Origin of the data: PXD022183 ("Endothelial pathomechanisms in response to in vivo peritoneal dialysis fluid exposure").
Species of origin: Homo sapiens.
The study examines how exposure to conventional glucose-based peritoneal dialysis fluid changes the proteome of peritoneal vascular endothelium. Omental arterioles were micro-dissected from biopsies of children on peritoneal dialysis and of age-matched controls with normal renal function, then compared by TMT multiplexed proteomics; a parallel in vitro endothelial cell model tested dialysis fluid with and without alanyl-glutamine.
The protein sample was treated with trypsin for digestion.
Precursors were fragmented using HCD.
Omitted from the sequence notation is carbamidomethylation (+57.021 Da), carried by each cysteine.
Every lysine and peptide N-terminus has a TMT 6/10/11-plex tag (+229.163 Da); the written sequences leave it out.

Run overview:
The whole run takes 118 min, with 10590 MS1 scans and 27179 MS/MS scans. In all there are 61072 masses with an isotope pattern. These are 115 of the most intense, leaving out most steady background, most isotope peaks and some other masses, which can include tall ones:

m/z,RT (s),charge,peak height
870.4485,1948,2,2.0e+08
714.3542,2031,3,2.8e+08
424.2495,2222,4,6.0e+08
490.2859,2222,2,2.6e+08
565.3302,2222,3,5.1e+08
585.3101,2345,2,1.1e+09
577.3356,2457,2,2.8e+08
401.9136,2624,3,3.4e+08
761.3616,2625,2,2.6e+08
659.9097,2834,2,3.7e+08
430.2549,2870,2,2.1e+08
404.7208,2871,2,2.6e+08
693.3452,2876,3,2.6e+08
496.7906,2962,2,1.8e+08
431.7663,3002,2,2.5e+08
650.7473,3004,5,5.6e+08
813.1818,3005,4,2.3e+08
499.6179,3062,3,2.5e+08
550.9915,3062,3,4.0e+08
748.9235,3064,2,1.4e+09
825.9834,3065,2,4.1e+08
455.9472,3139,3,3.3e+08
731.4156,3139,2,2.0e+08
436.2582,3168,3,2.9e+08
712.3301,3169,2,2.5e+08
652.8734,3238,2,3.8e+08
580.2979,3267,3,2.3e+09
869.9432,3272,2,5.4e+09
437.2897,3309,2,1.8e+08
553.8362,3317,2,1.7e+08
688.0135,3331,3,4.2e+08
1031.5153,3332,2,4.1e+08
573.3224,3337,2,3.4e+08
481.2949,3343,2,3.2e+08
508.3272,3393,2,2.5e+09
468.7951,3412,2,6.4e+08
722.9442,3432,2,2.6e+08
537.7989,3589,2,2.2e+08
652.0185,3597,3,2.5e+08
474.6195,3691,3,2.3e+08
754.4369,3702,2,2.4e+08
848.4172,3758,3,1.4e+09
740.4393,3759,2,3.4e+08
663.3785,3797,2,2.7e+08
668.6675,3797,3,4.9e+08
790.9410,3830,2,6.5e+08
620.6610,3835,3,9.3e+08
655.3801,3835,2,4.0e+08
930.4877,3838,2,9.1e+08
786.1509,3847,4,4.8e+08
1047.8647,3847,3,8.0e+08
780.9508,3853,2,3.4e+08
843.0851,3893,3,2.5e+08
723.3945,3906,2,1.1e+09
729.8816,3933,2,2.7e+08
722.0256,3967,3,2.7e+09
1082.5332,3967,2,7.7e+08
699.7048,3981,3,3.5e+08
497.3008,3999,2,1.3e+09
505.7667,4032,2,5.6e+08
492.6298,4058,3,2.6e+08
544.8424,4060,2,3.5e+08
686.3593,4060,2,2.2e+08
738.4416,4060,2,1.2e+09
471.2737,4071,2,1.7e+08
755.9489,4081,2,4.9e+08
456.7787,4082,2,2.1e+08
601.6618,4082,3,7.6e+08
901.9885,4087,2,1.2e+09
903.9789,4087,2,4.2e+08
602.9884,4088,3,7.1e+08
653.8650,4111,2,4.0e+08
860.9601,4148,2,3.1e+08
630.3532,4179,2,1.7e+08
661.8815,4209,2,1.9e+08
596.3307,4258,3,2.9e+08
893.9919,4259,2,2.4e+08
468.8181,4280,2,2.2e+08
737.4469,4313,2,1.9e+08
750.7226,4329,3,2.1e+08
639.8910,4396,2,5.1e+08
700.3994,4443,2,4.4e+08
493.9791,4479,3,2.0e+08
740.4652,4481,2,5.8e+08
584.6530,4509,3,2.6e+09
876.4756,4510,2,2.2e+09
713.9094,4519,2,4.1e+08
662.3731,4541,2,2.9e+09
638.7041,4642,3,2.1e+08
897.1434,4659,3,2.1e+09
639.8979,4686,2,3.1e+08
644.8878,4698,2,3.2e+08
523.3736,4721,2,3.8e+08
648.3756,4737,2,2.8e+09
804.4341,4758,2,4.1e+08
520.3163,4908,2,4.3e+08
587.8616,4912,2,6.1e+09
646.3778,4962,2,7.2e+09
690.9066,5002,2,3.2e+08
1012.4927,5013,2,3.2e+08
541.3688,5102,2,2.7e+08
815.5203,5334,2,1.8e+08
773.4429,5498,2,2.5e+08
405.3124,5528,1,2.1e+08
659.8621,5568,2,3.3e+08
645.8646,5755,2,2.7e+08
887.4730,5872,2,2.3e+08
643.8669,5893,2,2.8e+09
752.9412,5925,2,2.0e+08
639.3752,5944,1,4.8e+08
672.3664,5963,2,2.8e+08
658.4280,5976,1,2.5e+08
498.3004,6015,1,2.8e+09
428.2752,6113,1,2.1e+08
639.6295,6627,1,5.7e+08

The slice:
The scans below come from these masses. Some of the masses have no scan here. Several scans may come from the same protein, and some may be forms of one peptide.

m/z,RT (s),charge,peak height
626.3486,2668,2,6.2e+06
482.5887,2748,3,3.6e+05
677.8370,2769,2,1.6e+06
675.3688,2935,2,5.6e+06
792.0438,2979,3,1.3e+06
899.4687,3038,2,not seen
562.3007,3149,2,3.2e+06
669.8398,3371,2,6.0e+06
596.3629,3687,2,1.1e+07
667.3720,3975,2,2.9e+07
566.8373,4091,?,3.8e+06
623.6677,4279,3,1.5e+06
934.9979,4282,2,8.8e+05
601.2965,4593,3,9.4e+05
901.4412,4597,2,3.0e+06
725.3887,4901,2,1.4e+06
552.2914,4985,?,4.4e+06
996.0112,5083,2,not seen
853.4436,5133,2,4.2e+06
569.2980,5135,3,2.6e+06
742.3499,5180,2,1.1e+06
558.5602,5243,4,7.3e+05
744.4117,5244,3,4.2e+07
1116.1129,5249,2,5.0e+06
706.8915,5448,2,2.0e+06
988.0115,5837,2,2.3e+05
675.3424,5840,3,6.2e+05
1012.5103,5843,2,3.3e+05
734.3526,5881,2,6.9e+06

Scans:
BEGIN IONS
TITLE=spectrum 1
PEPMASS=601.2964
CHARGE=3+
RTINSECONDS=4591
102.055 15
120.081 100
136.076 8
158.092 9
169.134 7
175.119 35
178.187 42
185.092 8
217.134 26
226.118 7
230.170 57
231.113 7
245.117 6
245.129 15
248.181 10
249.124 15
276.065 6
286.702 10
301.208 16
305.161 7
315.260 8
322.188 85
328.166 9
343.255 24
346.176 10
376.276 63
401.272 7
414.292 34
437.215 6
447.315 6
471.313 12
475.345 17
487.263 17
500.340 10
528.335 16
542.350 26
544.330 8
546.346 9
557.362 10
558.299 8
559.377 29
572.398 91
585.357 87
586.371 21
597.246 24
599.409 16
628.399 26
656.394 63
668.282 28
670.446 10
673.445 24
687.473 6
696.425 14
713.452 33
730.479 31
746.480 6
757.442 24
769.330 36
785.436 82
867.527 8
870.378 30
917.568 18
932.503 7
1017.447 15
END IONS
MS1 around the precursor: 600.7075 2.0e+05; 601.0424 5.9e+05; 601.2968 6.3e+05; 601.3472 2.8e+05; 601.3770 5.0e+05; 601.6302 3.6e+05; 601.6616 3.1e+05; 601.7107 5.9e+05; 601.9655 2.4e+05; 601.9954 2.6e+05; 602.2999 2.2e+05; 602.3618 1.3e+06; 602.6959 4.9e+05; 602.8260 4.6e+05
Fragment assignments: 102.055 (imm E) | 120.081 (imm F) | 158.092 (y1-NH3) | 175.119 (y1) | 230.170 (intact tag) | 231.113 (internal-FT-H2O) | 249.124 (internal-FT) | 276.065 (internal-CD) | 301.208 (b1) | 305.161 (y2-NH3) | 322.188 (y2) | 414.292 (b2) | 437.215 (y3) | 471.313 (b3) | 500.340 (a4) | 528.335 (b4) | 557.362 (a5) | 585.357 (b5) | 597.246 (y4) | 628.399 (a6) | 656.394 (b6) | 668.282 (y5) | 757.442 (a7) | 769.330 (y6) | 785.436 (b7) | 870.378 (y7) | 932.503 (b8) | 1017.447 (y8)
Best match: ALGGGAEFTTACDFR, 99%

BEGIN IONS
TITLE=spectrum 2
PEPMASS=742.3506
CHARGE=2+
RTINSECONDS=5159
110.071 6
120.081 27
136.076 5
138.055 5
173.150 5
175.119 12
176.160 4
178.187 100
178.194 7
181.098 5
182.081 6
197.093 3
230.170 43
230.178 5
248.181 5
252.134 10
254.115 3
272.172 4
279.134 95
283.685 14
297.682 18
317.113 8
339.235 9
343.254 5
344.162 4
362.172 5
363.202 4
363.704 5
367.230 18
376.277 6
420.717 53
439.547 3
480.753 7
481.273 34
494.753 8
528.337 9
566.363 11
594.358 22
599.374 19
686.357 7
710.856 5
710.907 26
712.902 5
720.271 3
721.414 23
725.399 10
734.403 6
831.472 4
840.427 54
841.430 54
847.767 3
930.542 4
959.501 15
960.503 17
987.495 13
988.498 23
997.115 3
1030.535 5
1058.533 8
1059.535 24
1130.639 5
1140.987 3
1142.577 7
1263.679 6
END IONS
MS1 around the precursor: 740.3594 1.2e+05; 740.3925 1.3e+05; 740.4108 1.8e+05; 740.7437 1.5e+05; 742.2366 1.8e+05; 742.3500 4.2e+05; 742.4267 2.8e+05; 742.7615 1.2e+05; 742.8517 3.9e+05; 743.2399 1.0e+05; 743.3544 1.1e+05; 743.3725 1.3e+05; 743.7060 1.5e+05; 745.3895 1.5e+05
Fragment assignments: 110.071 (imm H) | 120.081 (imm F) | 136.076 (imm Y) | 182.081 (y1) | 230.170 (intact tag) | 279.134 (y2) | 339.235 (a1) | 362.172 (y3-CH4SO) | 367.230 (b1) | 420.717 (b5^2) | 481.273 (b2) | 566.363 (a3) | 594.358 (b3) | 725.399 (b4) | 840.427 (b5) | 841.430 (b5 isotope) | 959.501 (a6) | 960.503 (a6 isotope) | 987.495 (b6) | 1030.535 (a7) | 1058.533 (b7)
Best match: HNIMDFAM[Oxidation]PY, 99%

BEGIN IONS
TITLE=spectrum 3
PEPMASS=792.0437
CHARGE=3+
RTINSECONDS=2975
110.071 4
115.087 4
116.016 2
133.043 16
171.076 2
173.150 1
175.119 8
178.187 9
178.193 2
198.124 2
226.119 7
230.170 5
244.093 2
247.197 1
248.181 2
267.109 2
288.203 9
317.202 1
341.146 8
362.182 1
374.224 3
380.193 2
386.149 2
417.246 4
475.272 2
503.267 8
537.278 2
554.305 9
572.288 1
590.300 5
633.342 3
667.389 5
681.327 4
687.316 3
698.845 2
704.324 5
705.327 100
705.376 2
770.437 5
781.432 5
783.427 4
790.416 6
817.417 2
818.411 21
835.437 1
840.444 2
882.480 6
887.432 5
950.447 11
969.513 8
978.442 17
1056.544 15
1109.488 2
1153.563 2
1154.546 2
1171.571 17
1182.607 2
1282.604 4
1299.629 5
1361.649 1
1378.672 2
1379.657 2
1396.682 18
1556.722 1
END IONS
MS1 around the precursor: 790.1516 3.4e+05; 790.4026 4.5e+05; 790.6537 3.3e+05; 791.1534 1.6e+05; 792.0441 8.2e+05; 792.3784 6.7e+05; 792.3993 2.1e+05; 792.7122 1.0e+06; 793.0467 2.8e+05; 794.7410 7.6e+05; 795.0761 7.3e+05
Fragment assignments: 110.071 (imm H) | 133.043 (imm C(cam)) | 175.119 (y1) | 198.124 (internal-PQ-CO) | 226.119 (internal-PQ) | 230.170 (intact tag) | 244.093 (internal-QD) | 267.109 (internal-HE) | 288.203 (y2) | 317.202 (b1) | 341.146 (internal-PQD) | 362.182 (internal-IHE-H2O) | 374.224 (b2) | 380.193 (internal-IHE) | 386.149 (internal-CPQ) | 417.246 (y3) | 475.272 (a3) | 503.267 (b3) | 537.278 (y4-NH3) | 554.305 (y4) | 572.288 (b4-H2O) | 590.300 (b4) | 667.389 (y5) | 687.316 (b5-H2O) | 698.845 (y12^2) | 705.327 (b5) | 781.432 (y6) | 790.416 (a6) | 818.411 (b6) | 882.480 (y7) | 950.447 (a7) | 969.513 (y8) | 978.442 (b7) | 1056.544 (y9) | 1153.563 (y10-H2O) | 1154.546 (y10-NH3) | 1171.571 (y10) | 1282.604 (y11-NH3) | 1299.629 (y11) | 1378.672 (y12-H2O) | 1379.657 (y12-NH3) | 1396.682 (y12) | 1556.722 (y13)
Best match: SGESDICPQDSSTNIHELR, 99%

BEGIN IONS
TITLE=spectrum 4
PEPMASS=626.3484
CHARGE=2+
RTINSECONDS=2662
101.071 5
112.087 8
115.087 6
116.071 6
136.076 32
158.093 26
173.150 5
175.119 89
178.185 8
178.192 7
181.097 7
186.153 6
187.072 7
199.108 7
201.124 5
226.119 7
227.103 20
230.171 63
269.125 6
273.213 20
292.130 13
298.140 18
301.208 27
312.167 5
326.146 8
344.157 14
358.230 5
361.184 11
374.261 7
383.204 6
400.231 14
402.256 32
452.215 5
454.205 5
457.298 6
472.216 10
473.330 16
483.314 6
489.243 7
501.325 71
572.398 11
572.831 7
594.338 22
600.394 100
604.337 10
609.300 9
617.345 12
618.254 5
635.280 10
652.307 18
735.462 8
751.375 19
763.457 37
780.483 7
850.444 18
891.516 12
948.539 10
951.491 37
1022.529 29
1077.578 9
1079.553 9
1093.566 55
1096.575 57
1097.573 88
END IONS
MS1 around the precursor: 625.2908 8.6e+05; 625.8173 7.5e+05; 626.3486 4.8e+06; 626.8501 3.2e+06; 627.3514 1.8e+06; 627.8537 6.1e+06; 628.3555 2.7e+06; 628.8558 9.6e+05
Fragment assignments: 101.071 (imm Q) | 112.087 (imm R-NH3) | 136.076 (imm Y) | 158.093 (y1-NH3) | 175.119 (y1) | 187.072 (internal-GE) | 201.124 (internal-TV) | 230.171 (intact tag) | 273.213 (a1) | 292.130 (internal-YQ) | 301.208 (b1) | 344.157 (y3-NH3) | 361.184 (y3) | 374.261 (a2) | 402.256 (b2) | 472.216 (y4-NH3) | 473.330 (a3) | 483.314 (b3-H2O) | 489.243 (y4) | 501.325 (b3) | 572.398 (a4) | 600.394 (b4) | 617.345 (p-H2O^2) | 635.280 (y5-NH3) | 652.307 (y5) | 735.462 (a5) | 751.375 (y6) | 763.457 (b5) | 850.444 (y7) | 891.516 (b6) | 948.539 (b7) | 951.491 (y8) | 1077.578 (b8)
Best match: ATVVYQGER, 99%

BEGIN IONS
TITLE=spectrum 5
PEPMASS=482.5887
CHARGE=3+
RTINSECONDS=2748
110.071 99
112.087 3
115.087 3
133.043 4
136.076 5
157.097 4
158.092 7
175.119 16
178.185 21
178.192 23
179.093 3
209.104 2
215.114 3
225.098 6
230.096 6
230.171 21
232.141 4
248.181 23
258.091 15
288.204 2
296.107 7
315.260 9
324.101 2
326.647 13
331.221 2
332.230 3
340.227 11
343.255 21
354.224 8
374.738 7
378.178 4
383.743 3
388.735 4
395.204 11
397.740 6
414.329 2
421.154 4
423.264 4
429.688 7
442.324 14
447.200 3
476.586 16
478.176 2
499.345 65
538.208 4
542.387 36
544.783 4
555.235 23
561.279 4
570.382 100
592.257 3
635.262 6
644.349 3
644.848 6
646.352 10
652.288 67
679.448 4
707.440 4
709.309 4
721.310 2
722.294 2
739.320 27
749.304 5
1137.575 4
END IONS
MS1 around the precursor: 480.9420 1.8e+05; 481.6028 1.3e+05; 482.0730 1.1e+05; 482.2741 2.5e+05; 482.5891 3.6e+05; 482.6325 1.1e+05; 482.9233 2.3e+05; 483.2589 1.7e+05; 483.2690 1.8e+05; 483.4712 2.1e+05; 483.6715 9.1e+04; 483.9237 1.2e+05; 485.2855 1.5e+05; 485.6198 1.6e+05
Fragment assignments: 110.071 (imm H) | 112.087 (imm R-NH3) | 133.043 (imm C(cam)) | 136.076 (imm Y) | 157.097 (internal-VG) | 158.092 (y1-NH3) | 175.119 (y1) | 209.104 (internal-AH) | 215.114 (y2-NH3) | 225.098 (internal-HS) | 230.096 (internal-PC-CO) | 230.171 (intact tag) | 232.141 (y2) | 258.091 (internal-PC) | 296.107 (internal-CY-CO) | 315.260 (a1) | 324.101 (internal-CY) | 326.647 (y5^2) | 343.255 (b1) | 354.224 (b5^2) | 378.178 (y3-NH3) | 388.735 (b6-H2O^2) | 395.204 (y3) | 397.740 (b6^2) | 414.329 (a2) | 421.154 (internal-PCY) | 429.688 (y7-H2O^2) | 442.324 (b2) | 476.586 (p-H2O^3) | 478.176 (internal-PCYG) | 499.345 (b3) | 538.208 (y4-NH3) | 542.387 (a4) | 555.235 (y4) | 570.382 (b4) | 635.262 (y5-NH3) | 652.288 (y5) | 679.448 (a5) | 707.440 (b5) | 721.310 (y6-H2O) | 722.294 (y6-NH3) | 739.320 (y6)
Best match: LVGAHSPCYGR, 99%

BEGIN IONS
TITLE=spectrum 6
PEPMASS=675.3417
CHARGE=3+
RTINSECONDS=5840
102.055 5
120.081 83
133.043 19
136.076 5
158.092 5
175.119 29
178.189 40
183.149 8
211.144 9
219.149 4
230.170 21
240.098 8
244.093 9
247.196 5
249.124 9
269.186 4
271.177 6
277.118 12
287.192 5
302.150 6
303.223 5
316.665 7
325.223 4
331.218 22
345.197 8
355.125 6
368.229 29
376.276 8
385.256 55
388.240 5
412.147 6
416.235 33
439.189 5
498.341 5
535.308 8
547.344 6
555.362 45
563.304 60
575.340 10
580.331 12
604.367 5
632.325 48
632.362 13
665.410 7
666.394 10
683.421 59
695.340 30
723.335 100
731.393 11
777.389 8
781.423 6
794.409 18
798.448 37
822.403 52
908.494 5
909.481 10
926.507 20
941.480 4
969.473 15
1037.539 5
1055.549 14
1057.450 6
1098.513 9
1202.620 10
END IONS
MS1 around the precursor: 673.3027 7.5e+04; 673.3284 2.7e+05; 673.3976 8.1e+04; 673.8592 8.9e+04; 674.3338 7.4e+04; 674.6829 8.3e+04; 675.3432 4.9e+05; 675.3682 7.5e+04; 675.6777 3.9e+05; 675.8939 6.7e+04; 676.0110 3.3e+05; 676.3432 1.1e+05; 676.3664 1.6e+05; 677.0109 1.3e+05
Fragment assignments: 102.055 (imm E) | 120.081 (imm F) | 133.043 (imm C(cam)) | 158.092 (y1-NH3) | 175.119 (y1) | 183.149 (internal-LP-CO) | 211.144 (internal-LP) | 230.170 (intact tag) | 244.093 (internal-QN[Deamidated]) | 249.124 (internal-FE-CO) | 271.177 (y2-NH3) | 277.118 (internal-FE) | 345.197 (b1) | 368.229 (y3-NH3) | 385.256 (y3) | 388.240 (a2) | 416.235 (b2) | 498.341 (y4) | 535.308 (a3) | 555.362 (y5) | 563.304 (b3) | 666.394 (y6-NH3) | 683.421 (y6) | 695.340 (a4) | 723.335 (b4) | 781.423 (y7-NH3) | 794.409 (a5) | 798.448 (y7) | 822.403 (b5) | 909.481 (y8-NH3) | 926.507 (y8) | 941.480 (a6) | 969.473 (b6) | 1037.539 (y9-H2O) | 1055.549 (y9) | 1098.513 (b7) | 1202.620 (y10)
Best match: DAFCVFEQN[Deamidated]QGLPLR, 99%

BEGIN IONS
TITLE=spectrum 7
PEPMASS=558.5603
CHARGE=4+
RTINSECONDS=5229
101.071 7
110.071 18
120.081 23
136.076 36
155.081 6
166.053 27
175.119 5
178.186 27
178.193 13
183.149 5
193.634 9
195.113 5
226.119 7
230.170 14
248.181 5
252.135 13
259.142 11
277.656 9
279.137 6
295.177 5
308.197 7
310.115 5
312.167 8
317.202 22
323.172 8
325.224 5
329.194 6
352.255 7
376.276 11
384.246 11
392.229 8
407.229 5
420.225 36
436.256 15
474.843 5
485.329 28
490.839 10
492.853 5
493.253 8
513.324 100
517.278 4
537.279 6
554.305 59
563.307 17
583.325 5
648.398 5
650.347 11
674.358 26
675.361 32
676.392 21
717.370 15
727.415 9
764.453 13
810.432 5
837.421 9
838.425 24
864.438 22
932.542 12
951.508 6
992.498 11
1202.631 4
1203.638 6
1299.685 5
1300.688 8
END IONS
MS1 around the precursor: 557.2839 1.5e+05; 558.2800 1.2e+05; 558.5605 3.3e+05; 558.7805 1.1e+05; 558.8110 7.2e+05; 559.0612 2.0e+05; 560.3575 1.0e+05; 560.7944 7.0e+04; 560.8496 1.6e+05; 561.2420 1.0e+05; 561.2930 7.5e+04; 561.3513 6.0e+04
Fragment assignments: 101.071 (imm Q) | 120.081 (imm F) | 136.076 (imm Y) | 155.081 (internal-PG) | 175.119 (y1) | 195.113 (internal-PP) | 226.119 (internal-PQ) | 230.170 (intact tag) | 252.135 (internal-PPG) | 277.656 (y5^2) | 308.197 (internal-PPL) | 312.167 (y3-NH3) | 317.202 (b1) | 323.172 (internal-PGPA) | 329.194 (y3) | 420.225 (internal-PPGPA) | 436.256 (internal-PPLQ) | 485.329 (a3) | 513.324 (b3) | 517.278 (internal-PPGPAP) | 537.279 (y5-NH3) | 554.305 (y5) | 583.325 (internal-PPLQF) | 650.347 (y11^2) | 717.370 (y6) | 764.453 (b6) | 864.438 (y7) | 932.542 (b8) | 992.498 (y8) | 1202.631 (y10) | 1203.638 (y10 isotope) | 1299.685 (y11) | 1300.688 (y11 isotope)
Best match: SPVPPGPAPPLQFYPQGPR, 99%

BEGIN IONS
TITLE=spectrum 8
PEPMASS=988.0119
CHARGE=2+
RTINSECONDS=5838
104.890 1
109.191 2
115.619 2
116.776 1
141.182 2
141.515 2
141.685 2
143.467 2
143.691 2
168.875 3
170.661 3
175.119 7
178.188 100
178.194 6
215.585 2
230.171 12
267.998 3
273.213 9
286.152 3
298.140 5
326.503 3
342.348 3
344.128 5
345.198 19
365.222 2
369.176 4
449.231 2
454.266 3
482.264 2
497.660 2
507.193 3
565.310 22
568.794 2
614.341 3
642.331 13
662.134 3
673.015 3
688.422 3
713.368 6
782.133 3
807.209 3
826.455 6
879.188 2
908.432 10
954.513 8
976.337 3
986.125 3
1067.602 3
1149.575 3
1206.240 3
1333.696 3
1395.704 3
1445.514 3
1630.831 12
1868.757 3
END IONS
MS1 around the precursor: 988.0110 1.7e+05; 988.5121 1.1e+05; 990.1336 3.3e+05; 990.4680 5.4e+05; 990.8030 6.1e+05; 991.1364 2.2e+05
Fragment assignments: 175.119 (y1) | 230.171 (intact tag) | 286.152 (y2-NH3) | 298.140 (internal-PAE) | 344.128 (internal-PMD) | 345.198 (b1) | 369.176 (internal-PAEA) | 482.264 (internal-PAEAL) | 507.193 (internal-PMDY) | 565.310 (y4) | 642.331 (b4) | 713.368 (b5) | 826.455 (b6) | 908.432 (y7) | 954.513 (b7) | 1067.602 (b8) | 1149.575 (y9) | 1333.696 (y11) | 1630.831 (y14)
Best match: DPAEALQLPMDYVQR, 99%

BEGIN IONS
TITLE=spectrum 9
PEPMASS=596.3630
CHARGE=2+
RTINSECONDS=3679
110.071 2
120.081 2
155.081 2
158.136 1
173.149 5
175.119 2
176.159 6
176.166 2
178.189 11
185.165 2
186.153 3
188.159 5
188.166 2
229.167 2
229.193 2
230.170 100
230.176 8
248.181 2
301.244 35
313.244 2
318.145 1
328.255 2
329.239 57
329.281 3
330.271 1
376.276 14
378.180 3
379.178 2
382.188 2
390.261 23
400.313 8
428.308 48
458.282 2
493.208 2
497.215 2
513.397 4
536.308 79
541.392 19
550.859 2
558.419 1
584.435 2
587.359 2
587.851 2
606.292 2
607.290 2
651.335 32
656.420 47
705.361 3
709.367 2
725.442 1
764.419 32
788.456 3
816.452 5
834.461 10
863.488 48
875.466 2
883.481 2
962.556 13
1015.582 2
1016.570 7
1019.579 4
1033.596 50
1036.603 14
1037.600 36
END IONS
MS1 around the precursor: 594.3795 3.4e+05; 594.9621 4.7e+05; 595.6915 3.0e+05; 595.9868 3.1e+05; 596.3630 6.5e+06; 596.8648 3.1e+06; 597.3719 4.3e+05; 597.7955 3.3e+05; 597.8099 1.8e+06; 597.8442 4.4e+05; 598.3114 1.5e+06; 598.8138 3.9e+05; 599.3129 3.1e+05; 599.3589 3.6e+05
Fragment assignments: none made
Best match: none found

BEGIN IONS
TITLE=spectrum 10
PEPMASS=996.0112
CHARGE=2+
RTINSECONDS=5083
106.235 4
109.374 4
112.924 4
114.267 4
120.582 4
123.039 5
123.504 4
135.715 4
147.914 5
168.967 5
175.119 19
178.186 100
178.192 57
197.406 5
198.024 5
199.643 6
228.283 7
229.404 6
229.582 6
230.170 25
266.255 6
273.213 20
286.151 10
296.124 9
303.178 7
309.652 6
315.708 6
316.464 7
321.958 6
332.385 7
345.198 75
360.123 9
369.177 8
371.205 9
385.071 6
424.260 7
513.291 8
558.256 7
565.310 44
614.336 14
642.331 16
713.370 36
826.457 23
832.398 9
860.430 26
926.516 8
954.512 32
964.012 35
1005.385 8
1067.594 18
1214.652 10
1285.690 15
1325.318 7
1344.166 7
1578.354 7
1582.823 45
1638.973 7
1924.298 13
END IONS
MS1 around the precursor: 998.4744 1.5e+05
Relative to scan 8, the neutral mass is about 16.00 Da heavier. Recurring here: that scan's b1, b4, b5, b6, b7, b8, y1 and y4.
Fragment assignments: 175.119 (y1) | 230.170 (intact tag) | 286.151 (y2-NH3) | 303.178 (y2) | 345.198 (b1) | 360.123 (internal-PM[Oxidation]D) | 369.177 (internal-PAEA) | 513.291 (b3) | 565.310 (y4) | 614.336 (a4) | 642.331 (b4) | 713.370 (b5) | 826.457 (b6) | 860.430 (y7-CH4SO) | 926.516 (a7) | 954.512 (b7) | 964.012 (p-CH4SO^2) | 1067.594 (b8) | 1214.652 (y10-CH4SO) | 1285.690 (y11-CH4SO) | 1582.823 (y14-CH4SO)
Best match: DPAEALQLPM[Oxidation]DYVQR, 99%

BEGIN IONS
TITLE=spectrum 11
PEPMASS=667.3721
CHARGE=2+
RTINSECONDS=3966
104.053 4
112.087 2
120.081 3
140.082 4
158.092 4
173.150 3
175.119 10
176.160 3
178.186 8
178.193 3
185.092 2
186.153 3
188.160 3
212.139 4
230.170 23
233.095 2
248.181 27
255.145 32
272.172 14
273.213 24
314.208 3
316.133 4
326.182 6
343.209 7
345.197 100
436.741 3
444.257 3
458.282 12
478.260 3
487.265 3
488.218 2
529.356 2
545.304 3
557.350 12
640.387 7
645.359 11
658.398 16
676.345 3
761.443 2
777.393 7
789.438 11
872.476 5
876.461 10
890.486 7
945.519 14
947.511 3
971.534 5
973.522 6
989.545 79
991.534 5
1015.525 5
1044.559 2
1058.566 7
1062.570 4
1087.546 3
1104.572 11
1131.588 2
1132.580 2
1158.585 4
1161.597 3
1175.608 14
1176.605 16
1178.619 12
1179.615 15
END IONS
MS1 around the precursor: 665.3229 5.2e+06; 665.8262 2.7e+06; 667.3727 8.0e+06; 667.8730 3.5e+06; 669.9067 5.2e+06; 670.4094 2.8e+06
Fragment assignments: 104.053 (imm M) | 112.087 (imm R-NH3) | 158.092 (y1-NH3) | 175.119 (y1) | 230.170 (intact tag) | 233.095 (internal-TM) | 255.145 (y2-NH3) | 272.172 (y2) | 314.208 (internal-LVT) | 326.182 (y3-NH3) | 343.209 (y3) | 345.197 (b1) | 444.257 (y4) | 458.282 (b2) | 529.356 (a3) | 545.304 (y5) | 557.350 (b3) | 640.387 (b4-H2O) | 658.398 (b4) | 676.345 (y6) | 761.443 (a5) | 777.393 (y7) | 789.438 (b5) | 872.476 (b6-H2O) | 876.461 (y8) | 890.486 (b6) | 971.534 (y9-H2O) | 973.522 (b7-H2O) | 989.545 (y9) | 991.534 (b7) | 1044.559 (b8-H2O) | 1062.570 (b8)
Best match: N[Deamidated]LVTMTTAPR, 99%

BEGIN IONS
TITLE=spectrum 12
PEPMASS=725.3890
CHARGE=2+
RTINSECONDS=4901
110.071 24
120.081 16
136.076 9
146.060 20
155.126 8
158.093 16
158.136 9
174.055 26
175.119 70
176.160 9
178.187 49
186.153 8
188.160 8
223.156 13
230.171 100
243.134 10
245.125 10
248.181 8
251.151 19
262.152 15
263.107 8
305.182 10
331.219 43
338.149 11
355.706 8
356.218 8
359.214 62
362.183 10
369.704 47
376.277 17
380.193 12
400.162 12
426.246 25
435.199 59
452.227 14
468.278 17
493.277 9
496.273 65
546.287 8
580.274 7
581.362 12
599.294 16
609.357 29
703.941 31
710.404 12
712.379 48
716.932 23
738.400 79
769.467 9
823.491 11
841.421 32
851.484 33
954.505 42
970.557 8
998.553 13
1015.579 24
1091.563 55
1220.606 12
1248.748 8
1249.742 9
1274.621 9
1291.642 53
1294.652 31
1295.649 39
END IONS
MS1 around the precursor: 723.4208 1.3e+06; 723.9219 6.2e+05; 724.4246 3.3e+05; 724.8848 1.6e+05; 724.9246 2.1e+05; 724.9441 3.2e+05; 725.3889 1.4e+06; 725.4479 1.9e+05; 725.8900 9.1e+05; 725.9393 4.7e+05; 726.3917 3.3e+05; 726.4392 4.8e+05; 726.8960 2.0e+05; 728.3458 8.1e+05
Fragment assignments: 110.071 (imm H) | 120.081 (imm F) | 158.093 (y1-NH3) | 175.119 (y1) | 223.156 (internal-HL-CO) | 230.171 (intact tag) | 243.134 (internal-LE) | 245.125 (y2-NH3) | 251.151 (internal-HL) | 262.152 (y2) | 331.219 (a1) | 338.149 (internal-FW[Trp->Kynurenin]) | 356.218 (internal-LEL) | 359.214 (b1) | 362.183 (internal-HLE-H2O) | 369.704 (b4^2) | 380.193 (internal-HLE) | 426.246 (b5^2) | 435.199 (y3-NH3) | 452.227 (y3) | 468.278 (a2) | 493.277 (internal-HLEL) | 496.273 (b2) | 546.287 (y8^2) | 580.274 (internal-ELFW[Trp->Kynurenin]) | 581.362 (a3) | 599.294 (y4) | 609.357 (b3) | 710.404 (a4) | 712.379 (y5) | 738.400 (b4) | 823.491 (a5) | 841.421 (y6) | 851.484 (b5) | 954.505 (y7) | 970.557 (a6) | 998.553 (b6) | 1091.563 (y8)
Best match: EHLELFW[Trp->Kynurenin]SR, 90%

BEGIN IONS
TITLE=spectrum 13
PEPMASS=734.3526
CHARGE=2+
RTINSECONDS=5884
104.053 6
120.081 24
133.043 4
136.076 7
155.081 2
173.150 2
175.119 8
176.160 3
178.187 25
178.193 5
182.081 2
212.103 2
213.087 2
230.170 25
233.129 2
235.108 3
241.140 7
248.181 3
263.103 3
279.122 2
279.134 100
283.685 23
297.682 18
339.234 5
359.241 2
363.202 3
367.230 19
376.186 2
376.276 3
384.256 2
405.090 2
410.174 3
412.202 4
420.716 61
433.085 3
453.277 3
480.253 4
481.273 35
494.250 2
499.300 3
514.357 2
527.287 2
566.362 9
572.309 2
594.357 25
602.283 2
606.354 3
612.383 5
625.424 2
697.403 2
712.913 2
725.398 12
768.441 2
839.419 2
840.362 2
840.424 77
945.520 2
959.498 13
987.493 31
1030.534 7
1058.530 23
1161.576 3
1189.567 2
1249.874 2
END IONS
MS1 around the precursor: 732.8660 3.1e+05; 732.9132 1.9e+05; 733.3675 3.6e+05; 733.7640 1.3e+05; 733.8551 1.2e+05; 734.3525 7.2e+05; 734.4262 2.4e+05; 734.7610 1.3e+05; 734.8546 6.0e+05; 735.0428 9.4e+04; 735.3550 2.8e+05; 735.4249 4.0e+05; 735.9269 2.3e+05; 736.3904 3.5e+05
Against scan 2, the neutral mass is about 16.00 Da lighter. The peaks in common include scan 2's b3, b4, b5, b5^2, b6, b7, y1 and y2.
Fragment assignments: 104.053 (imm M) | 120.081 (imm F) | 136.076 (imm Y) | 182.081 (y1) | 230.170 (intact tag) | 235.108 (internal-DF-CO) | 263.103 (internal-DF) | 279.134 (y2) | 339.234 (a1) | 367.230 (b1) | 410.174 (y3) | 412.202 (b5-NH3^2) | 420.716 (b5^2) | 453.277 (a2) | 481.273 (b2) | 494.250 (b6^2) | 566.362 (a3) | 594.357 (b3) | 697.403 (a4) | 725.398 (b4) | 840.424 (b5) | 959.498 (a6) | 987.493 (b6) | 1030.534 (a7) | 1058.530 (b7) | 1161.576 (a8) | 1189.567 (b8)
Best match: HNIMDFAMPY, 99%

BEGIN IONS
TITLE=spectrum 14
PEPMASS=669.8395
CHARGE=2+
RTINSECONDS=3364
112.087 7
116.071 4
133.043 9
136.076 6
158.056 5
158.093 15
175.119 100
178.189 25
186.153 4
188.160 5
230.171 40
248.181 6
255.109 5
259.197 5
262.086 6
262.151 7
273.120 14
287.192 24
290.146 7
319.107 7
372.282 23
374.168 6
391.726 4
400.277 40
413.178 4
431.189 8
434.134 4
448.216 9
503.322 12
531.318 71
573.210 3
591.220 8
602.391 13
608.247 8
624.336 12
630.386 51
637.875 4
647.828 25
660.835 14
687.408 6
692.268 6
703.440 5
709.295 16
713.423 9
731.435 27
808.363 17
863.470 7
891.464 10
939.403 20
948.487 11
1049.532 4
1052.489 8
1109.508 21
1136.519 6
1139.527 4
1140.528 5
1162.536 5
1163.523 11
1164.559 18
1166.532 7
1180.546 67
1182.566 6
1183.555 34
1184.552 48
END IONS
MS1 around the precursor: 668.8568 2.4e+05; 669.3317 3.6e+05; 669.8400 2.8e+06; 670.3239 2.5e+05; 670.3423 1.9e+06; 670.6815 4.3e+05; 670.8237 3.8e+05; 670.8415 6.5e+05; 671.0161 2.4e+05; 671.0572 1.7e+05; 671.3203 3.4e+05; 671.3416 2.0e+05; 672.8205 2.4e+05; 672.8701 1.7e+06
Fragment assignments: 112.087 (imm R-NH3) | 133.043 (imm C(cam)) | 158.093 (y1-NH3) | 175.119 (y1) | 230.171 (intact tag) | 259.197 (a1) | 262.086 (internal-TC) | 273.120 (y2-NH3) | 287.192 (b1) | 290.146 (y2) | 319.107 (internal-TCG) | 372.282 (a2) | 374.168 (y3-NH3) | 400.277 (b2) | 431.189 (y4-NH3) | 434.134 (internal-CGTD) | 448.216 (y4) | 503.322 (a3) | 531.318 (b3) | 591.220 (y5-NH3) | 602.391 (a4) | 608.247 (y5) | 630.386 (b4) | 660.835 (p-H2O^2) | 692.268 (y6-NH3) | 703.440 (a5) | 709.295 (y6) | 713.423 (b5-H2O) | 731.435 (b5) | 808.363 (y7) | 863.470 (a6) | 891.464 (b6) | 939.403 (y8) | 948.487 (b7) | 1049.532 (b8) | 1052.489 (y9) | 1164.559 (b9)
Best match: GLMVTCGTDR, 99%

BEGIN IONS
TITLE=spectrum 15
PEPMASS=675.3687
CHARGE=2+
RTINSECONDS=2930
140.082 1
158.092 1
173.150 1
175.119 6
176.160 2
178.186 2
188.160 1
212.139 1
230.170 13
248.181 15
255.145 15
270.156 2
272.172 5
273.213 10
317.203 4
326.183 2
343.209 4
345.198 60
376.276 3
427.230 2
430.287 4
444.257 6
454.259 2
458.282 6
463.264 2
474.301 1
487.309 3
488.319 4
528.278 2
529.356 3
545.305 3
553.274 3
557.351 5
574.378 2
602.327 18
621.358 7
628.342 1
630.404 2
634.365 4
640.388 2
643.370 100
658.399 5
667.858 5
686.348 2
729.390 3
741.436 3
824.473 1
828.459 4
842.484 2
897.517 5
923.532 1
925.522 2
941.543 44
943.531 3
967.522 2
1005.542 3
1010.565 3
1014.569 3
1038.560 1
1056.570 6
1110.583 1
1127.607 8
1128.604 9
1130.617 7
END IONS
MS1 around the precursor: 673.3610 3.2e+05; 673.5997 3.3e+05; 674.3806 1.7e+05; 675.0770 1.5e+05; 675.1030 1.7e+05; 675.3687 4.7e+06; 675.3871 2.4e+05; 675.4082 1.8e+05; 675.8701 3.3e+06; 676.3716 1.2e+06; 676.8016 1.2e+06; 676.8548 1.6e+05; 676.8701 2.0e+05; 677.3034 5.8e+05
Compared with scan 11, this peptide measures about 15.99 Da heavier. Shared peaks include scan 11's b2, b3, b4, y1, y2, y3, y4 and y5. Moved by the same mass: scan 11's y9 to 1005.542.
Fragment assignments: 158.092 (y1-NH3) | 175.119 (y1) | 230.170 (intact tag) | 255.145 (y2-NH3) | 272.172 (y2) | 317.203 (a1) | 326.183 (y3-NH3) | 343.209 (y3) | 345.198 (b1) | 427.230 (y4-NH3) | 430.287 (a2) | 444.257 (y4) | 458.282 (b2) | 528.278 (y5-NH3) | 529.356 (a3) | 545.305 (y5) | 557.351 (b3) | 628.342 (y6-CH4SO) | 630.404 (a4) | 640.388 (b4-H2O) | 643.370 (p-CH4SO^2) | 658.399 (b4) | 729.390 (y7-CH4SO) | 741.436 (b5-CH4SO) | 828.459 (y8-CH4SO) | 842.484 (b6-CH4SO) | 941.543 (y9-CH4SO) | 943.531 (b7-CH4SO) | 1005.542 (y9) | 1014.569 (b8-CH4SO)
Best match: N[Deamidated]LVTM[Oxidation]TTAPR, 99%

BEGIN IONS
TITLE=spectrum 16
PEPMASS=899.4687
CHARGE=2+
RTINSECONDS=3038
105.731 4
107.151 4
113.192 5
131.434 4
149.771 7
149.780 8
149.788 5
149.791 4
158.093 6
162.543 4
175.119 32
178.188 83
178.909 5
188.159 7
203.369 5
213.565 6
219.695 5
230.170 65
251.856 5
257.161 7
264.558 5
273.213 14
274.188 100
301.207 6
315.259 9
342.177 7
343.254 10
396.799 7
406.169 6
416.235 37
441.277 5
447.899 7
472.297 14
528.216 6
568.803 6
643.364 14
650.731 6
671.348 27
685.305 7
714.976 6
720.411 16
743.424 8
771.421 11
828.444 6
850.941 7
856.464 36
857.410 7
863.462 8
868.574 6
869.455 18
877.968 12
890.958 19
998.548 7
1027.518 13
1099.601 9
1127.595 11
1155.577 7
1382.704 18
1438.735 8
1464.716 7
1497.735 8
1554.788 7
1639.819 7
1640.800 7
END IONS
Fragment assignments: 158.093 (y1-NH3) | 175.119 (y1) | 230.170 (intact tag) | 273.213 (a1) | 301.207 (b1) | 342.177 (y3-NH3) | 416.235 (b2) | 643.364 (b4) | 671.348 (y6) | 743.424 (a5) | 771.421 (b5) | 828.444 (b6) | 857.410 (y8) | 890.958 (p-NH3^2) | 998.548 (b8) | 1027.518 (y10) | 1099.601 (a9) | 1127.595 (b9) | 1155.577 (y11) | 1382.704 (y13) | 1497.735 (y14)
Best match: ADLNQGIGEPQSPSR, 99%

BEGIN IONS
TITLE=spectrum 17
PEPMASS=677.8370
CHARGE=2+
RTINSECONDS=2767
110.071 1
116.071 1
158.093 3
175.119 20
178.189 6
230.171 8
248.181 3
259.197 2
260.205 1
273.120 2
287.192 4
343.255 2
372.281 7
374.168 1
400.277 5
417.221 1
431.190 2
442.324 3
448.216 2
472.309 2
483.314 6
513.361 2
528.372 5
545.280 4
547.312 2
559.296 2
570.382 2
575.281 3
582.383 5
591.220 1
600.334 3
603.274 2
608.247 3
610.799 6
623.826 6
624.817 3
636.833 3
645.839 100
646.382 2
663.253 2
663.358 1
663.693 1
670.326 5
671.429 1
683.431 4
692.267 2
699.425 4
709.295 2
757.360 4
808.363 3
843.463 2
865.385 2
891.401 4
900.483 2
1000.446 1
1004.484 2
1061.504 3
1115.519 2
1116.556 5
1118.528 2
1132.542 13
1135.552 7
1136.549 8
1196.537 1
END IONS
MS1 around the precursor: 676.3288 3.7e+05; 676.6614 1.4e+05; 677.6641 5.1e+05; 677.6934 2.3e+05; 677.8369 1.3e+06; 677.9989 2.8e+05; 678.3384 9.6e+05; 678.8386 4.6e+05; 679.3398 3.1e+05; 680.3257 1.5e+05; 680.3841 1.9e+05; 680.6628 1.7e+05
Against scan 14, the neutral mass is about 15.99 Da heavier. Recurring here: scan 14's b1, b2, y1, y4, y5, y6 and y7. Moved by the same mass: that scan's b3 to 547.312, b4 to 646.382.
Fragment assignments: 158.093 (y1-NH3) | 175.119 (y1) | 230.171 (intact tag) | 259.197 (a1) | 273.120 (y2-NH3) | 287.192 (b1) | 372.281 (a2) | 374.168 (y3-NH3) | 400.277 (b2) | 431.190 (y4-NH3) | 448.216 (y4) | 483.314 (b3-CH4SO) | 547.312 (b3) | 582.383 (b4-CH4SO) | 591.220 (y5-NH3) | 608.247 (y5) | 645.839 (p-CH4SO^2) | 646.382 (b4) | 683.431 (b5-CH4SO) | 692.267 (y6-NH3) | 709.295 (y6) | 808.363 (y7) | 843.463 (b6-CH4SO) | 891.401 (y8-CH4SO) | 900.483 (b7-CH4SO) | 1004.484 (y9-CH4SO) | 1116.556 (b9-CH4SO)
Best match: GLM[Oxidation]VTCGTDR, 99%

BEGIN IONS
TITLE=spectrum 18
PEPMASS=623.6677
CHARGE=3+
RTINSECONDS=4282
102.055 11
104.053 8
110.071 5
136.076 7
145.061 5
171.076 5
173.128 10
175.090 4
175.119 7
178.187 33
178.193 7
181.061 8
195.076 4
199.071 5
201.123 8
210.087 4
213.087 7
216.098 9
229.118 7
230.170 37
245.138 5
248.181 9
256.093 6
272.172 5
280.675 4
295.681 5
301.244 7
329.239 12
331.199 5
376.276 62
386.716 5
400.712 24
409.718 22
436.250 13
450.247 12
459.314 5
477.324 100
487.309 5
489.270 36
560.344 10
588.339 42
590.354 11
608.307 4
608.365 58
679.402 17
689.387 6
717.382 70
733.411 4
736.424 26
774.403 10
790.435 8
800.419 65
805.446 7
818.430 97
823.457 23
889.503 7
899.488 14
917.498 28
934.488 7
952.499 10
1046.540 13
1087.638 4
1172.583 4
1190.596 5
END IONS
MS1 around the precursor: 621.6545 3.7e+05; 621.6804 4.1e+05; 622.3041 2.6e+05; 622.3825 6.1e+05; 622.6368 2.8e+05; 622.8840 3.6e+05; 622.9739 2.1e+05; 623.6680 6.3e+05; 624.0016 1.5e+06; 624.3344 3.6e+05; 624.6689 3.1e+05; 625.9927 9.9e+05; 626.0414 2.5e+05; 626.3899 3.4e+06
Fragment assignments: 102.055 (imm E) | 104.053 (imm M) | 145.061 (internal-SG) | 173.128 (internal-TV-CO) | 201.123 (internal-TV) | 216.098 (internal-SGA) | 229.118 (internal-VE) | 230.170 (intact tag) | 295.681 (y3-H2O^2) | 301.244 (a1) | 329.239 (b1) | 331.199 (y4-H2O^2) | 376.276 (y1) | 459.314 (y2-H2O) | 477.324 (y2) | 489.270 (b2) | 560.344 (a3) | 588.339 (b3) | 590.354 (y3-H2O) | 608.365 (y3) | 679.402 (y4) | 689.387 (a4) | 717.382 (b4) | 736.424 (y5) | 790.435 (a5) | 800.419 (b5-H2O) | 805.446 (y6-H2O) | 818.430 (b5) | 823.457 (y6) | 889.503 (a6) | 899.488 (b6-H2O) | 917.498 (b6) | 934.488 (y7-H2O) | 952.499 (y7) | 1046.540 (b7) | 1172.583 (b9-H2O) | 1190.596 (b9)
Best match: VCVETVESGAMTK, 99%

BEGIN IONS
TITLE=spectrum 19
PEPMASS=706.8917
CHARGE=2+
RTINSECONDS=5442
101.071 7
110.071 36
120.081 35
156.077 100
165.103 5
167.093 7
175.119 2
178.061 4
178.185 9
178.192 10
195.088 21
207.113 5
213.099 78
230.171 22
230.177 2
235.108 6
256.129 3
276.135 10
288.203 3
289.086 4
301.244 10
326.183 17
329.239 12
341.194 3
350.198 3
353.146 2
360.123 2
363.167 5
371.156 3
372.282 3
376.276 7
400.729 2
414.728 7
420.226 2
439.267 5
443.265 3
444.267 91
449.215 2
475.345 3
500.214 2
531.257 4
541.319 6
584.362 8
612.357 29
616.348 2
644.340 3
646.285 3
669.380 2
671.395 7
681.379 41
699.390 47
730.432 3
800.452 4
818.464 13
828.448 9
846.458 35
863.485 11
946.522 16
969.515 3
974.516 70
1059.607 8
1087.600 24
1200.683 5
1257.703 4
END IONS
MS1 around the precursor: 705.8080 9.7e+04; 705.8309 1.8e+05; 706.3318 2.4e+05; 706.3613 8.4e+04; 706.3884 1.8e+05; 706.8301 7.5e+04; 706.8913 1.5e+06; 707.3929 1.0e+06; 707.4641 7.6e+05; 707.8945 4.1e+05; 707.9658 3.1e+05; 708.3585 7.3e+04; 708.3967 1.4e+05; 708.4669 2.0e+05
Fragment assignments: 101.071 (imm Q) | 110.071 (imm H) | 120.081 (imm F) | 156.077 (y1) | 195.088 (y2-H2O) | 207.113 (internal-SF-CO) | 213.099 (y2) | 230.171 (intact tag) | 235.108 (internal-SF) | 256.129 (internal-PAS) | 276.135 (internal-FQ) | 301.244 (a1) | 326.183 (y3) | 329.239 (b1) | 363.167 (internal-SFQ) | 371.156 (internal-DPAS) | 439.267 (y4) | 444.267 (b2) | 531.257 (internal-PASFQ) | 541.319 (b3) | 584.362 (a4) | 612.357 (b4) | 644.340 (internal-PASFQL) | 671.395 (a5) | 681.379 (b5-H2O) | 699.390 (b5) | 818.464 (a6) | 828.448 (b6-H2O) | 846.458 (b6) | 946.522 (a7) | 969.515 (y9) | 974.516 (b7) | 1059.607 (a8) | 1087.600 (b8) | 1200.683 (b9) | 1257.703 (b10)
Best match: VDPASFQLLGH, 99%

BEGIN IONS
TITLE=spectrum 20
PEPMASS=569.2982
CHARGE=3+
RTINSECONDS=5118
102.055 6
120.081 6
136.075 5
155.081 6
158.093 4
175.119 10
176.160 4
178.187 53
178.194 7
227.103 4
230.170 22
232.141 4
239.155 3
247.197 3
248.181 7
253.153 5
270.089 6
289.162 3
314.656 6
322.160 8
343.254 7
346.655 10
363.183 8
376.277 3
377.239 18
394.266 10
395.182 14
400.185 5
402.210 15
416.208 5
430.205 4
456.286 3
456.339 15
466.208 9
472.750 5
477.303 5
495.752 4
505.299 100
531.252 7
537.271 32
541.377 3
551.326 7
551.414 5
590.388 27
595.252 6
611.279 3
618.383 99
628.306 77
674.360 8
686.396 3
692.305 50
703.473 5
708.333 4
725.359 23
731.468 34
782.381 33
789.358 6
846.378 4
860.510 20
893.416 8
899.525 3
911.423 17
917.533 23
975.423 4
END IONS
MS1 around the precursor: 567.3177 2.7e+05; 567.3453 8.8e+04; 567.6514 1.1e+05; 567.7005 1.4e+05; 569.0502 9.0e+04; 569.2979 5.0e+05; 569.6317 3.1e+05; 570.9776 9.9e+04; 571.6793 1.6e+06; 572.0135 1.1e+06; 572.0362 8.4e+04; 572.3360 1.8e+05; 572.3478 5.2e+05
Fragment assignments: 102.055 (imm E) | 120.081 (imm F) | 155.081 (internal-GP) | 158.093 (y1-NH3) | 175.119 (y1) | 227.103 (internal-PE) | 230.170 (intact tag) | 232.141 (y2) | 314.656 (y6-CH4SO^2) | 346.655 (y6^2) | 363.183 (y7-CH4SO^2) | 377.239 (b1) | 395.182 (y7^2) | 402.210 (y4-CH4SO) | 466.208 (y4) | 477.303 (a2) | 505.299 (b2) | 531.252 (y5-CH4SO) | 590.388 (a3) | 595.252 (y5) | 618.383 (b3) | 628.306 (y6-CH4SO) | 692.305 (y6) | 703.473 (a4) | 725.359 (y7-CH4SO) | 731.468 (b4) | 782.381 (y8-CH4SO) | 789.358 (y7) | 846.378 (y8) | 860.510 (b5) | 899.525 (b6-H2O) | 911.423 (y9-CH4SO) | 917.533 (b6) | 975.423 (y9)
Best match: FQLLEGPPESM[Oxidation]GR, 99%

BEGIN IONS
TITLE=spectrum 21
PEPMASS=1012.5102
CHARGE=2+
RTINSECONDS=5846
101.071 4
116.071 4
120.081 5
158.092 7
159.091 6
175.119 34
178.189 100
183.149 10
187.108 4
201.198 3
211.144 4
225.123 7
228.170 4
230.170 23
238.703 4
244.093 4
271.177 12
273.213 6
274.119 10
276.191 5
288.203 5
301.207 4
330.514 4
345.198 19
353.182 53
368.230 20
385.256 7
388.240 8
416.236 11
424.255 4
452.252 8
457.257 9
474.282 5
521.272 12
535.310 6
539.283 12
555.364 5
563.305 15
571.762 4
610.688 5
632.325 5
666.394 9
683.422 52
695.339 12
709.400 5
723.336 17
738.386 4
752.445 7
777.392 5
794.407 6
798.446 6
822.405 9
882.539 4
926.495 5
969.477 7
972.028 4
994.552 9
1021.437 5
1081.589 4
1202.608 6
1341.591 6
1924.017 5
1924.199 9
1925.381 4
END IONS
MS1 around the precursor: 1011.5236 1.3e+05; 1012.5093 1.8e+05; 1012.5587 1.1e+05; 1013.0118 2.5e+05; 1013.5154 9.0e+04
Same neutral mass as scan 6, at another charge and at about the same time. Shared peaks include that scan's b6, y1, y3, y5, y6, y7, y8 and y10.
Fragment assignments: 101.071 (imm Q) | 120.081 (imm F) | 158.092 (y1-NH3) | 175.119 (y1) | 183.149 (internal-LP-CO) | 211.144 (internal-LP) | 230.170 (intact tag) | 244.093 (internal-QN[Deamidated]) | 271.177 (y2-NH3) | 288.203 (y2) | 345.198 (b1) | 368.230 (y3-NH3) | 385.256 (y3) | 388.240 (a2) | 416.236 (b2) | 535.310 (a3) | 555.364 (y5) | 563.305 (b3) | 666.394 (y6-NH3) | 683.422 (y6) | 695.339 (a4) | 723.336 (b4) | 794.407 (a5) | 798.446 (y7) | 822.405 (b5) | 926.495 (y8) | 969.477 (b6) | 1202.608 (y10) | 1341.591 (b9)
Best match: DAFCVFEQN[Deamidated]QGLPLR, 99%

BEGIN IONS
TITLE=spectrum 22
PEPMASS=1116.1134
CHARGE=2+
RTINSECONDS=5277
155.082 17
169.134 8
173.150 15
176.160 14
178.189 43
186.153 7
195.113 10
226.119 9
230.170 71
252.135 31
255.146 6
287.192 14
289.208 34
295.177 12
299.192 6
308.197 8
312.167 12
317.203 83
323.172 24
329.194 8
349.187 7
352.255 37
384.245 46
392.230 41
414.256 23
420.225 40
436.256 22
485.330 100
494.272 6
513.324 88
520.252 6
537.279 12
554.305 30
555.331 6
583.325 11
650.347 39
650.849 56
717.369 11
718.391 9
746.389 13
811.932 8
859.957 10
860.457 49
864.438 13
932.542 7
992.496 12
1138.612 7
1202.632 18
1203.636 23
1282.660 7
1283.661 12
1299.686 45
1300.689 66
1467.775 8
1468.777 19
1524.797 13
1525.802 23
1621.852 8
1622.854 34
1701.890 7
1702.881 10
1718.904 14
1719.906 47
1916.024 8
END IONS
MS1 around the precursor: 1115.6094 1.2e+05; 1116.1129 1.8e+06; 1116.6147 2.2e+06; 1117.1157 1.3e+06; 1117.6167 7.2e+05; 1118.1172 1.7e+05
Same neutral mass as scan 7, at another charge. The peaks in common include that scan's y3, y5, y6, y7, y8, y10, y11 and y11^2.
Fragment assignments: 155.082 (internal-PG) | 195.113 (internal-PP) | 226.119 (internal-PQ) | 230.170 (intact tag) | 252.135 (internal-PPG) | 255.146 (y2-NH3) | 289.208 (a1) | 308.197 (internal-PPL) | 312.167 (y3-NH3) | 317.203 (b1) | 323.172 (internal-PGPA) | 329.194 (y3) | 349.187 (internal-PPGP) | 414.256 (b2) | 420.225 (internal-PPGPA) | 436.256 (internal-PPLQ) | 485.330 (a3) | 513.324 (b3) | 537.279 (y5-NH3) | 554.305 (y5) | 583.325 (internal-PPLQF) | 650.347 (y11^2) | 650.849 (y11^2 isotope) | 717.369 (y6) | 746.389 (internal-PPLQFY) | 859.957 (y16^2) | 864.438 (y7) | 932.542 (b8) | 992.496 (y8) | 1202.632 (y10) | 1203.636 (y10 isotope) | 1282.660 (y11-NH3) | 1299.686 (y11) | 1300.689 (y11 isotope) | 1467.775 (y13) | 1524.797 (y14) | 1525.802 (y14 isotope) | 1621.852 (y15) | 1701.890 (y16-NH3) | 1702.881 (y16-NH3 isotope) | 1718.904 (y16)
Best match: SPVPPGPAPPLQFYPQGPR, 99%

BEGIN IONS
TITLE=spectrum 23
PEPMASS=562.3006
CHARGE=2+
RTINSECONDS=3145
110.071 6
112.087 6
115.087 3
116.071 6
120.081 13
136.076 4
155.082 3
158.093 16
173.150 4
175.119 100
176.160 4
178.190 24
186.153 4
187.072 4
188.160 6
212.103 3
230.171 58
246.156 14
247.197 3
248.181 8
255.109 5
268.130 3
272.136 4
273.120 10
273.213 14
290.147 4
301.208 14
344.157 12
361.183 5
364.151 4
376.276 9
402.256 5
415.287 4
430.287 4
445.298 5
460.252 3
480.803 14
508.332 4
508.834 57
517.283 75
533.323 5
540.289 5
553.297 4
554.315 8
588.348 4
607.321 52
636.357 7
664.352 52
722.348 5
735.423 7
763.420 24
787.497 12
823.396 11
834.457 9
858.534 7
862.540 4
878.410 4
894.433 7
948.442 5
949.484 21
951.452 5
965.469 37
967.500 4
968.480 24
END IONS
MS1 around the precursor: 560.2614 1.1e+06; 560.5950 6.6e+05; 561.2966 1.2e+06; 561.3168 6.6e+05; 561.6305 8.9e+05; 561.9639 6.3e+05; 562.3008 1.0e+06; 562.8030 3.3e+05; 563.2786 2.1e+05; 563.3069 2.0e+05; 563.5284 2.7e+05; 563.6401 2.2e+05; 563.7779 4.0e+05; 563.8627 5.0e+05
Fragment assignments: 112.087 (imm R-NH3) | 120.081 (imm F) | 158.093 (y1-NH3) | 175.119 (y1) | 187.072 (internal-AD) | 230.171 (intact tag) | 272.136 (y2-H2O) | 273.120 (y2-NH3) | 273.213 (a1) | 290.147 (y2) | 301.208 (b1) | 344.157 (y3-NH3) | 361.183 (y3) | 364.151 (internal-TDF) | 402.256 (b2) | 460.252 (y4) | 517.283 (b3) | 553.297 (p-H2O^2) | 607.321 (y5) | 636.357 (a4) | 664.352 (b4) | 722.348 (y6) | 735.423 (a5) | 763.420 (b5) | 823.396 (y7) | 834.457 (b6) | 949.484 (b7)
Best match: ATDFVADR, 99%

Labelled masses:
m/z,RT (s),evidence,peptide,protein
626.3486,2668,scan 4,ATVVYQGER,APOH
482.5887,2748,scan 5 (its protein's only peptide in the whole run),LVGAHSPCYGR,CD163L1 (rests on one peptide)
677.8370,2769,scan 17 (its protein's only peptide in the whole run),GLM[Oxidation]VTCGTDR,WDFY1 (rests on one peptide)
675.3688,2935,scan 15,N[Deamidated]LVTM[Oxidation]TTAPR,AOC3
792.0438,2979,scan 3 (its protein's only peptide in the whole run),SGESDICPQDSSTNIHELR,PNPLA2 (rests on one peptide)
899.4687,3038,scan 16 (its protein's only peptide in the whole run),ADLNQGIGEPQSPSR,EFHD2 (rests on one peptide)
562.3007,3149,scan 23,ATDFVADR,IDH2
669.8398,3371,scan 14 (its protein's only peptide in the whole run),GLMVTCGTDR,WDFY1 (rests on one peptide)
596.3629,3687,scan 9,no label,-
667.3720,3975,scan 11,N[Deamidated]LVTMTTAPR,AOC3
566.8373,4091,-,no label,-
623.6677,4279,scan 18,VCVETVESGAMTK,IDH2
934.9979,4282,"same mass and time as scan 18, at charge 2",VCVETVESGAMTK,IDH2
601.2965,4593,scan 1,ALGGGAEFTTACDFR,ECHDC1
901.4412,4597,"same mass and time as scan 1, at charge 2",ALGGGAEFTTACDFR,ECHDC1
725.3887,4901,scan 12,EHLELFW[Trp->Kynurenin]SR,CLTC (or a close relative)
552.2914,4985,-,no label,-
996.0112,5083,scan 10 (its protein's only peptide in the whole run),DPAEALQLPM[Oxidation]DYVQR,FARSA (rests on one peptide)
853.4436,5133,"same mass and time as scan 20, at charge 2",FQLLEGPPESM[Oxidation]GR,GDI1
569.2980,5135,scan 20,FQLLEGPPESM[Oxidation]GR,GDI1
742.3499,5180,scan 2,HNIMDFAM[Oxidation]PY,CLTC
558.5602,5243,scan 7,SPVPPGPAPPLQFYPQGPR,AOC3
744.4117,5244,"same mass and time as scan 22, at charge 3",SPVPPGPAPPLQFYPQGPR,AOC3
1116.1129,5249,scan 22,SPVPPGPAPPLQFYPQGPR,AOC3
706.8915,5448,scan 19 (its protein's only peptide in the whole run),VDPASFQLLGH,HBQ1 (or a close relative) (rests on one peptide)
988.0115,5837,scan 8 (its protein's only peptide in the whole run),DPAEALQLPMDYVQR,FARSA (rests on one peptide)
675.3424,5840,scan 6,DAFCVFEQN[Deamidated]QGLPLR,AOC3
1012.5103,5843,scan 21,DAFCVFEQN[Deamidated]QGLPLR,AOC3
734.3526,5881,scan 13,HNIMDFAMPY,CLTC

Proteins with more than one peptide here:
- Scans 2, 12 and 13: 2 peptides of Clathrin heavy chain 1 (CLTC, Q00610). These scans cover residues 1334-1342 and 1589-1598 of its 1675 residues. 1 of the peptides could also come from a close relative.
- Scans 6, 7, 11, 15, 21 and 22: 3 peptides of Amine oxidase [copper-containing] 3 (AOC3, Q16853). These scans cover residues 207-216, 304-322 and 427-441 of its 763 residues.
- Scans 18 and 23: 2 peptides of Isocitrate dehydrogenase [NADP], mitochondrial (IDH2, P48735). These scans cover residues 181-188 and 401-413 of its 452 residues.